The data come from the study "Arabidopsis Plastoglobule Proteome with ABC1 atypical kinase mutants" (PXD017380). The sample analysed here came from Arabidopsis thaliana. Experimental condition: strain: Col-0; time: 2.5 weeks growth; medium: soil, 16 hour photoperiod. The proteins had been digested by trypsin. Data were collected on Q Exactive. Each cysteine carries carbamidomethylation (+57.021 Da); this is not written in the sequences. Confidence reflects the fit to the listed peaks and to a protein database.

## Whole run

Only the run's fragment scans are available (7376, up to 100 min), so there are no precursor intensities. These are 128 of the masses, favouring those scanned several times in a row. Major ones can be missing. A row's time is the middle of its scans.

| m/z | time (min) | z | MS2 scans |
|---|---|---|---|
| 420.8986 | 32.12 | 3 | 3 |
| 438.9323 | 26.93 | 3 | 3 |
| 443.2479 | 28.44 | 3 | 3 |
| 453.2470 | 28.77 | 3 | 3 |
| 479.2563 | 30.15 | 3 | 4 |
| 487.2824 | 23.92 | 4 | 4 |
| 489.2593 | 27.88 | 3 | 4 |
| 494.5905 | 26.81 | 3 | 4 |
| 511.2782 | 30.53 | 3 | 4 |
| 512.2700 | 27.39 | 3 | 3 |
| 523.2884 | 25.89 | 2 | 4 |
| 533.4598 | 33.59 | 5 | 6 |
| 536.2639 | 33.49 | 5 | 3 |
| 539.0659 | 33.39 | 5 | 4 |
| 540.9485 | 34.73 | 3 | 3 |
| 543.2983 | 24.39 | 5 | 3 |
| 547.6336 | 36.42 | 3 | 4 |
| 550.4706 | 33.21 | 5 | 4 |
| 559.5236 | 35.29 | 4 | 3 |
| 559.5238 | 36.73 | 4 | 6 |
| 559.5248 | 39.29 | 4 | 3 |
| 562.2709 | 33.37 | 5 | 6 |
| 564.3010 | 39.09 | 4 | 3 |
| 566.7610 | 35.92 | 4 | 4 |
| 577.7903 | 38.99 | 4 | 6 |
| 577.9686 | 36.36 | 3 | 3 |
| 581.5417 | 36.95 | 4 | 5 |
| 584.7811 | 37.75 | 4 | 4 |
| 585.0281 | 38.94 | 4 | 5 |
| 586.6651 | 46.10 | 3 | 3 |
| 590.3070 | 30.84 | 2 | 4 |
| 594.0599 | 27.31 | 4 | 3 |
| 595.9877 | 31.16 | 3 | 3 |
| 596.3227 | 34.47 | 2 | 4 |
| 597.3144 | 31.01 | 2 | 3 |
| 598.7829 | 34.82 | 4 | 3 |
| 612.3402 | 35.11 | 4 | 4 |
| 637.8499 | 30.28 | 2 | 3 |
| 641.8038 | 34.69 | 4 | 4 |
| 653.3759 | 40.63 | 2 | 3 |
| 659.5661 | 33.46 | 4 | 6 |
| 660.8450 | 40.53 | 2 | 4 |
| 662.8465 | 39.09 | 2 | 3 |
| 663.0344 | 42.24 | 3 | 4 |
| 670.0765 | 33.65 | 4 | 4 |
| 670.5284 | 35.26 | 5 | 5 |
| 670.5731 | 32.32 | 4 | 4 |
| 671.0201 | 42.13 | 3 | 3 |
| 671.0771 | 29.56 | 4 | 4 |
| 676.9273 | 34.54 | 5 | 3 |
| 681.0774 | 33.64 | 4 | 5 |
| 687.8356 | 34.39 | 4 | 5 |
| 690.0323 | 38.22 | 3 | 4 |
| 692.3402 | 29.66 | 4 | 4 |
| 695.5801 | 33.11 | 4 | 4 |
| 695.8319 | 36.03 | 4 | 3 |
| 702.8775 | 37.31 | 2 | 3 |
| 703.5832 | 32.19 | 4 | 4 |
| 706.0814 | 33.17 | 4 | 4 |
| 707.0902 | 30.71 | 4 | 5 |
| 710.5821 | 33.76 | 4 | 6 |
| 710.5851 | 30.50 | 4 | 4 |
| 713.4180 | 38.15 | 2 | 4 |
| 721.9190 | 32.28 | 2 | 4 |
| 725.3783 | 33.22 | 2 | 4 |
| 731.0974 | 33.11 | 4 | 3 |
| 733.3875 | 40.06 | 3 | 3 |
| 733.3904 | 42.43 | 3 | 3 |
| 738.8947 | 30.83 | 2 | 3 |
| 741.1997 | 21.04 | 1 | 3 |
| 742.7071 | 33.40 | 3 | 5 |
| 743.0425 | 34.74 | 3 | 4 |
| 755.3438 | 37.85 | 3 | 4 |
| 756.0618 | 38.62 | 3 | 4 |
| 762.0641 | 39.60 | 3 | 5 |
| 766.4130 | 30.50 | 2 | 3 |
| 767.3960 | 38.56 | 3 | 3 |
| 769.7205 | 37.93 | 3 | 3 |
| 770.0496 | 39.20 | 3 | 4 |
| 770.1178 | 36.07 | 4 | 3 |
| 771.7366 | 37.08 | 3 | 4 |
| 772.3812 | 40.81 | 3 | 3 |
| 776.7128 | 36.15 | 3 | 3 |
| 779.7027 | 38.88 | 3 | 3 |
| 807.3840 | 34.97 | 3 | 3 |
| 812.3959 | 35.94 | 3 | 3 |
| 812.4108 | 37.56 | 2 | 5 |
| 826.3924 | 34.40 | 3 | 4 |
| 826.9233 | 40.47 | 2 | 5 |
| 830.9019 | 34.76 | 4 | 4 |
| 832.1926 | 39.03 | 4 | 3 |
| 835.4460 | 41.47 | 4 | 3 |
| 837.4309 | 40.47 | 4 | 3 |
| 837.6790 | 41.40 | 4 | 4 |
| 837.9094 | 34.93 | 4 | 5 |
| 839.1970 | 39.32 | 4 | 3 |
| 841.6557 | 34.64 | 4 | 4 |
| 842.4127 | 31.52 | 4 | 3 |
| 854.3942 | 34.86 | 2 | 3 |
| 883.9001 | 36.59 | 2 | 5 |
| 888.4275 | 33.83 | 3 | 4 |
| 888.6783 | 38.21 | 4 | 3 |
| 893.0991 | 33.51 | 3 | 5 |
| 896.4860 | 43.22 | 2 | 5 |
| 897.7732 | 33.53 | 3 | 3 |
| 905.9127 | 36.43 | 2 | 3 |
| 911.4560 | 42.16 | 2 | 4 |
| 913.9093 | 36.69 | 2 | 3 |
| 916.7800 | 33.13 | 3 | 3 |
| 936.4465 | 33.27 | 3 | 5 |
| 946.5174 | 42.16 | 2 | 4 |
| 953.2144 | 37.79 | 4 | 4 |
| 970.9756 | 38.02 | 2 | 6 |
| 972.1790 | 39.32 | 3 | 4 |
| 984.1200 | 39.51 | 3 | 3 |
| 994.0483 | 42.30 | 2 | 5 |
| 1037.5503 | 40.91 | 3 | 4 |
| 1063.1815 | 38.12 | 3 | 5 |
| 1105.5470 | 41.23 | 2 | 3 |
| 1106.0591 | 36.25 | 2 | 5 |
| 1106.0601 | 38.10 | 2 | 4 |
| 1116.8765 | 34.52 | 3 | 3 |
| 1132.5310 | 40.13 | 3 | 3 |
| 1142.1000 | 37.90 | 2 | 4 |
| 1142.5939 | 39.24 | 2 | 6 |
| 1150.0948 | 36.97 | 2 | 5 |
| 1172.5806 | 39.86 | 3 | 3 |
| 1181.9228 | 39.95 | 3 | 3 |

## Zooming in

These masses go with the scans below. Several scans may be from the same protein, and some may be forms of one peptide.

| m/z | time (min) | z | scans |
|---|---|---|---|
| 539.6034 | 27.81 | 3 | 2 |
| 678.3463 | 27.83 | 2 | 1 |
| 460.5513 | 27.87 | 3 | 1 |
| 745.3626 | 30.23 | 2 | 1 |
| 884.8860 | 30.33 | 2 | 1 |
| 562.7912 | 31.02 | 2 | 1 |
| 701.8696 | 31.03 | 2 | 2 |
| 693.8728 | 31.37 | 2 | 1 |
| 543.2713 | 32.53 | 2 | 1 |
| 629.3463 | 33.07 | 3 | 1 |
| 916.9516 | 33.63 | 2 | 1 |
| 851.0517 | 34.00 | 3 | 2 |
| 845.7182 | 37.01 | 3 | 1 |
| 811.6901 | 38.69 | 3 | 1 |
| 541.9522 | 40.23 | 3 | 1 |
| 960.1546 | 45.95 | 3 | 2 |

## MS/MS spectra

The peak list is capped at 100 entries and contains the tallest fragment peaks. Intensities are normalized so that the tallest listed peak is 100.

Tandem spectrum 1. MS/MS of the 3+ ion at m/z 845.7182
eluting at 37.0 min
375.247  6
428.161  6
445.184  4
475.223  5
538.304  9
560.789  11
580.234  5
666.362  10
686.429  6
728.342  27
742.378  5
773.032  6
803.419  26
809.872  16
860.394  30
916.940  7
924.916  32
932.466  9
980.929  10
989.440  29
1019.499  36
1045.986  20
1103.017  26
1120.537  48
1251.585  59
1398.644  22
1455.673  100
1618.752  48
Candidate sequences:
- AMQNLEETYGFMTSEHQYISR | 0.99
Protein: 1,4-alpha-glucan-branching enzyme 2-1, chloroplastic/amyloplastic (SBE2.1, O23647)
Explained peaks:
1455.673 y_12
1251.585 y_10
1120.537 y_9
1618.752 y_13
1019.499 y_8
924.916 y_15²⁺
860.394 y_14²⁺
989.440 y_16²⁺
728.342 y_12²⁺
803.419 y_6
1103.017 y_18²⁺
1398.644 y_11
1045.986 y_17²⁺
809.872 y_13²⁺
980.929 y_16-NH3²⁺
666.362 y_5
932.466 y_7
538.304 y_4
428.161 b_4-NH3
445.184 b_4

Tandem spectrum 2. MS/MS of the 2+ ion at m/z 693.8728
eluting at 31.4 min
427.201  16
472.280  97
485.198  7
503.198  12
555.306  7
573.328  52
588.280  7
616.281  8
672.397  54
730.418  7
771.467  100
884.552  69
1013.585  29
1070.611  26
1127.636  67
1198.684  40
Candidate sequences:
- GMAGGEIVVTPVEK | 0.99
Protein: Ferredoxin-dependent glutamate synthase 1, chloroplastic/mitochondrial (GLU1, Q9ZNZ7)
Explained peaks:
771.467 y_7
472.280 y_4
884.552 y_8
1127.636 y_11
672.397 y_6
573.328 y_5
1198.684 y_12
1013.585 y_9
1070.611 y_10
503.198 b_6
616.281 b_7

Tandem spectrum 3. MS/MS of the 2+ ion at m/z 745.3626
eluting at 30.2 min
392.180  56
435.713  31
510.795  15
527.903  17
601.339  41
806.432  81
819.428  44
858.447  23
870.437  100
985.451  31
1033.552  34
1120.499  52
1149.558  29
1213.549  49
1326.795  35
Candidate sequences:
- IYDIDPM(ox)LNSHR | 0.90
Protein: 1,4-alpha-glucan-branching enzyme 2-1, chloroplastic/amyloplastic (SBE2.1, O23647)
Explained peaks:
870.437 y_7
392.180 b_3
1213.549 y_10
985.451 y_8
435.713 y_7²⁺
1149.558 y_10-CH4SO

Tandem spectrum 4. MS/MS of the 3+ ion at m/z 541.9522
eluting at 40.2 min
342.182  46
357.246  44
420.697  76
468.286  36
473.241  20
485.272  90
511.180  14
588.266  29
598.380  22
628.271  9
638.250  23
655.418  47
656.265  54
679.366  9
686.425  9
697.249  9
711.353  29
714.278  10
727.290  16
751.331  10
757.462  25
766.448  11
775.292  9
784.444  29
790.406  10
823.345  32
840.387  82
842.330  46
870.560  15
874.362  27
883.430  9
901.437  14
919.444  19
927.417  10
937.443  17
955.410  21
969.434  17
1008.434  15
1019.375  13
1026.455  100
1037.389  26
Candidate sequences:
- AIQNLFEEGIQLPK with an aluminium ion in place of three protons (+23.958 Da); the site is not settled | 0.40
Protein: Lipoxygenase 2, chloroplastic (LOX2, P38418), if the peptide is right
Explained peaks:
1026.455 b_9
840.387 b_7
655.418 y_6
357.246 y_3
468.286 y_4-NH3
823.345 b_7-NH3
784.444 y_7
711.353 y_12-H2O²⁺
919.444 y_8-H2O
937.443 y_8
969.434 b_8
1008.434 b_9-H2O
766.448 y_7-H2O

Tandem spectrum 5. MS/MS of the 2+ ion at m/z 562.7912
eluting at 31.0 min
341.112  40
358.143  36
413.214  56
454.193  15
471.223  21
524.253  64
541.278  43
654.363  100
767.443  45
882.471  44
Candidate sequences:
- GNADIIQISGH | 0.99
Protein: Ferredoxin-dependent glutamate synthase 1, chloroplastic/mitochondrial (GLU1, Q9ZNZ7)
Explained peaks:
654.363 y_6
524.253 y_5-NH3
413.214 y_4
767.443 y_7
882.471 y_8
541.278 y_5
341.112 b_4-NH3
471.223 b_5
454.193 b_5-NH3

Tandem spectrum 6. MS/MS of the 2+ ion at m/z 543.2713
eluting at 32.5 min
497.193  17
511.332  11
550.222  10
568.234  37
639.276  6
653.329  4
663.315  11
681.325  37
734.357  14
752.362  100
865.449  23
Candidate sequences:
- ETHEAIAIAM | 0.99
Protein: Ferredoxin-dependent glutamate synthase 1, chloroplastic/mitochondrial (GLU1, Q9ZNZ7)
Explained peaks:
752.362 b_7
568.234 b_5
681.325 b_6
865.449 b_8
497.193 b_4
734.357 b_7-H2O
663.315 b_6-H2O
550.222 b_5-H2O
653.329 a_6

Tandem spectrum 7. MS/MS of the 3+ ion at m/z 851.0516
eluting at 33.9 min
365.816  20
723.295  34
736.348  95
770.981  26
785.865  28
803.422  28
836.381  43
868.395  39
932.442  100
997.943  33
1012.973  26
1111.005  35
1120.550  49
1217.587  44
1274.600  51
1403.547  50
Against scan 1, this peptide measures about 16.00 Da heavier. Recurring here: scan 1's y_6 and y_9. Moved by the same mass, divided by the ion's charge: scan 1's y_12²⁺ to 736.348, y_14²⁺ to 868.395, y_18²⁺ to 1111.005.
Candidate sequences:
- AMQNLEETYGFM(ox)TSEHQYISR | 0.90
Protein: 1,4-alpha-glucan-branching enzyme 2-1, chloroplastic/amyloplastic (SBE2.1, O23647)
Explained peaks:
736.348 y_12²⁺
1120.550 y_9
868.395 y_14²⁺
1111.005 y_18²⁺
803.422 y_6

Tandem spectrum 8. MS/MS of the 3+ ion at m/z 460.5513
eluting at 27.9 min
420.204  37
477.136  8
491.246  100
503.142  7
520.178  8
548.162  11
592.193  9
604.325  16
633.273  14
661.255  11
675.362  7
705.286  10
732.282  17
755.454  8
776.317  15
Candidate sequences:
- ETHEAIAIAMNR with an aluminium ion in place of three protons (+23.958 Da); the site is not settled | 0.40
Protein: Ferredoxin-dependent glutamate synthase 1, chloroplastic/mitochondrial (GLU1, Q9ZNZ7), if the peptide is right
Explained peaks:
491.246 y_4
420.204 y_3
604.325 y_5
776.317 b_7
705.286 b_6
592.193 b_5
675.362 y_6
503.142 b_4-H2O

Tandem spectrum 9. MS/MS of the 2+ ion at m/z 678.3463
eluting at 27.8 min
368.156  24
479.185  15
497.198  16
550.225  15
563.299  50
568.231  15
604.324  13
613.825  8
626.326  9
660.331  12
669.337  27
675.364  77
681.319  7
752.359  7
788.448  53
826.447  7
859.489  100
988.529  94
Relative to scan 6, this peptide measures about 270.15 Da heavier. Shared peaks include scan 6's b_4, b_5, b_6 and b_7.
Candidate sequences:
- ETHEAIAIAMNR | 0.99
Protein: Ferredoxin-dependent glutamate synthase 1, chloroplastic/mitochondrial (GLU1, Q9ZNZ7)
Explained peaks:
859.489 y_8
988.529 y_9
675.364 y_6
788.448 y_7
563.299 y_10²⁺
669.337 precursor-H2O²⁺
368.156 b_3
497.198 b_4
550.225 b_5-H2O
568.231 b_5
479.185 b_4-H2O
604.324 y_5
613.825 y_11²⁺
681.319 b_6
752.359 b_7

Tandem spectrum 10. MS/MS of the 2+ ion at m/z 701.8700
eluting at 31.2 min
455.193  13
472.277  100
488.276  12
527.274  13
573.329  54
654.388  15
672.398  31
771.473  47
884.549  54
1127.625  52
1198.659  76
Against scan 2, the neutral mass is about 15.99 Da heavier. The peaks in common include that scan's y_4, y_5, y_6, y_7, y_8, y_11 and y_12.
Candidate sequences:
- GM(ox)AGGEIVVTPVEK | 0.99
Protein: Ferredoxin-dependent glutamate synthase 1, chloroplastic/mitochondrial (GLU1, Q9ZNZ7)
Explained peaks:
472.277 y_4
1198.659 y_12
884.549 y_8
573.329 y_5
1127.625 y_11
771.473 y_7
672.398 y_6
654.388 y_6-H2O
455.193 b_6-CH4SO

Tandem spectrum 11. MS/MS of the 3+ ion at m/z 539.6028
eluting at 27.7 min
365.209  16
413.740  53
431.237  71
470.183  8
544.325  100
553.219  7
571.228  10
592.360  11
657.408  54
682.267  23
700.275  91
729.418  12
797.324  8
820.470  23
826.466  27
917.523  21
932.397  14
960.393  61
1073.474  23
Candidate sequences:
- THACTEPYIIAANR | 0.99
Protein: Lipoxygenase 2, chloroplastic (LOX2, P38418)
Explained peaks:
544.325 y_5
700.275 b_6
431.237 y_4
960.393 b_8
657.408 y_6
820.470 y_7
1073.474 b_9
682.267 b_6-H2O
917.523 y_8
932.397 a_8
571.228 b_5
797.324 b_7
470.183 b_4
553.219 b_5-H2O

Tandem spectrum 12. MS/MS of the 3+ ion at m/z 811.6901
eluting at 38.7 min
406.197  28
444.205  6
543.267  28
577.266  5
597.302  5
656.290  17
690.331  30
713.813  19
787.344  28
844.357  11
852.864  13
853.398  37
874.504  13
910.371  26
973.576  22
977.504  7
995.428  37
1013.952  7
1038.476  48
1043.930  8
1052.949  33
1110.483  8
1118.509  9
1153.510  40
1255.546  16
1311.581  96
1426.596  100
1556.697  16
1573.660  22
Candidate sequences:
- NTLDGLDMFDGTDGQYFHSGSR | 0.99
Protein: 1,4-alpha-glucan-branching enzyme 2-1, chloroplastic/amyloplastic (SBE2.1, O23647)
Explained peaks:
1426.596 y_13
1311.581 y_12
1038.476 y_9
1153.510 y_10
853.398 y_7
995.428 y_18²⁺
1052.949 y_19²⁺
690.331 y_6
406.197 y_4
543.267 y_5
787.344 y_14²⁺
910.371 y_16²⁺
1573.660 y_14
713.813 y_13²⁺
656.290 y_12²⁺
852.864 y_15²⁺
844.357 y_15-NH3²⁺
1043.930 y_19-H2O²⁺
444.205 b_4
577.266 y_10²⁺

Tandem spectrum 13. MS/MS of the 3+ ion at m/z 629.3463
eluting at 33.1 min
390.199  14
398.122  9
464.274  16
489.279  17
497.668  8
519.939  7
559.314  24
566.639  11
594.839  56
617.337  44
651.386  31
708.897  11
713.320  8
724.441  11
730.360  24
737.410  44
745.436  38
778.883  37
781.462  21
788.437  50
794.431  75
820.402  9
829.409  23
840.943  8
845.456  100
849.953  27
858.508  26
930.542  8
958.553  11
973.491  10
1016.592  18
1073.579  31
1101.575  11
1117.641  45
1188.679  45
Candidate sequences:
- GLQNGDIATSAIKQVASGR | 0.99
Protein: Ferredoxin-dependent glutamate synthase 1, chloroplastic/mitochondrial (GLU1, Q9ZNZ7)
Explained peaks:
794.431 y_16²⁺
594.839 y_12²⁺
1117.641 y_11
1188.679 y_12
737.410 y_15²⁺
617.337 y_6
745.436 y_7
651.386 y_13²⁺
849.953 y_17-NH3²⁺
1016.592 y_10
489.279 y_5
708.897 y_14²⁺

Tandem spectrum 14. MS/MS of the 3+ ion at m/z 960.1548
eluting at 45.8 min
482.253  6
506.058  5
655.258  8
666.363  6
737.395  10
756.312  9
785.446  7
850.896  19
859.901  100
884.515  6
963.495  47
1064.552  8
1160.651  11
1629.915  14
Candidate sequences:
- YLPLFWQLVPPSEEDTPEASAAYVR | 0.60
Protein: Ferredoxin-dependent glutamate synthase 1, chloroplastic/mitochondrial (GLU1, Q9ZNZ7), if the peptide is right
Explained peaks:
859.901 y_16²⁺
963.495 y_9
850.896 y_16-H2O²⁺
1160.651 b_9
737.395 y_7
1064.552 y_10
655.258 int PPSEED
482.253 y_9²⁺
666.363 y_6

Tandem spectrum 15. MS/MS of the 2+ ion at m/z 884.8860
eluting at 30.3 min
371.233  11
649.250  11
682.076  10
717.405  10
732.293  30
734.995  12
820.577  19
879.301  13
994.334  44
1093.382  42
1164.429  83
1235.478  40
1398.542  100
Candidate sequences:
- TAVVYAAVDDDDDDER | 0.90
Protein: 1,4-alpha-glucan-branching enzyme 2-1, chloroplastic/amyloplastic (SBE2.1, O23647)
Explained peaks:
1398.542 y_12
1164.429 y_10
994.334 y_8
1235.478 y_11
879.301 y_7
371.233 b_4
649.250 y_5

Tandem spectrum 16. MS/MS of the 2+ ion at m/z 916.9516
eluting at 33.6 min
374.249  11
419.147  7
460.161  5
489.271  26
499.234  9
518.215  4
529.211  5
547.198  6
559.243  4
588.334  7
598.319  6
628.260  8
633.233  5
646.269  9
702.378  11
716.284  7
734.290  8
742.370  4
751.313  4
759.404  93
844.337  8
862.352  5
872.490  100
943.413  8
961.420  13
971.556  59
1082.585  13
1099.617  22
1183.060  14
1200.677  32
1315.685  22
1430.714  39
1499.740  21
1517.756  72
Candidate sequences:
- DTVSDDTQVLGNVDVQK | 0.99
Protein: 1,4-alpha-glucan-branching enzyme 2-1, chloroplastic/amyloplastic (SBE2.1, O23647)
Explained peaks:
872.490 y_8
759.404 y_7
1517.756 y_14
971.556 y_9
1430.714 y_13
1200.677 y_11
489.271 y_4
1315.685 y_12
1099.617 y_10
1499.740 y_14-H2O
1082.585 y_10-NH3
961.420 b_9
702.378 y_6
374.249 y_3
844.337 b_8-H2O
943.413 b_9-H2O
734.290 b_7
588.334 y_5
419.147 int SDDT
716.284 b_7-H2O
862.352 b_8
633.233 b_6
518.215 b_5
742.370 y_7-NH3

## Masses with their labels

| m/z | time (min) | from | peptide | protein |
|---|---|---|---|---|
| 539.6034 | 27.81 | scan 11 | THACTEPYIIAANR | LOX2 |
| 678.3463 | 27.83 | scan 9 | ETHEAIAIAMNR | GLU1 |
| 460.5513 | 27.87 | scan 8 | ETHEAIAIAMNR plus an aluminium ion in place of three protons (+23.958 Da), site not determined (only a guess) | GLU1, if the peptide is right |
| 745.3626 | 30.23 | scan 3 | IYDIDPM(ox)LNSHR | SBE2.1 |
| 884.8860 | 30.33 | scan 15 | TAVVYAAVDDDDDDER | SBE2.1 |
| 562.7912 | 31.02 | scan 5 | GNADIIQISGH | GLU1 |
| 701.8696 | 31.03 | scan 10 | GM(ox)AGGEIVVTPVEK | GLU1 |
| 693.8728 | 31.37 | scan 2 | GMAGGEIVVTPVEK | GLU1 |
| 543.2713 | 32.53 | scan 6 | ETHEAIAIAM | GLU1 |
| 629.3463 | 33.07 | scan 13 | GLQNGDIATSAIKQVASGR | GLU1 |
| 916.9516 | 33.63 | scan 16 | DTVSDDTQVLGNVDVQK | SBE2.1 |
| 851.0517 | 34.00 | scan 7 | AMQNLEETYGFM(ox)TSEHQYISR | SBE2.1 |
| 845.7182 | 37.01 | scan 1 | AMQNLEETYGFMTSEHQYISR | SBE2.1 |
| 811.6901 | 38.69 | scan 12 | NTLDGLDMFDGTDGQYFHSGSR | SBE2.1 |
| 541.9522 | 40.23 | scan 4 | AIQNLFEEGIQLPK plus an aluminium ion in place of three protons (+23.958 Da), site not determined (only a guess) | LOX2, if the peptide is right |
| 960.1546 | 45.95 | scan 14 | YLPLFWQLVPPSEEDTPEASAAYVR (uncertain) | GLU1, if the peptide is right |

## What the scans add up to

- Scans 1, 3, 7, 12, 15 and 16: 5 peptides of 1,4-alpha-glucan-branching enzyme 2-1, chloroplastic/amyloplastic (SBE2.1, O23647). These scans cover residues 91-107, 160-171, 424-445, 725-745 and 830-845 of its 858 residues.
- Scans 2, 5, 6, 9, 10 and 13: 5 peptides of Ferredoxin-dependent glutamate synthase 1, chloroplastic/mitochondrial (GLU1, Q9ZNZ7). These scans cover residues 984-995, 1031-1049, 1151-1161 and 1436-1449 of its 1622 residues. Scans 8 and 14 may belong here too.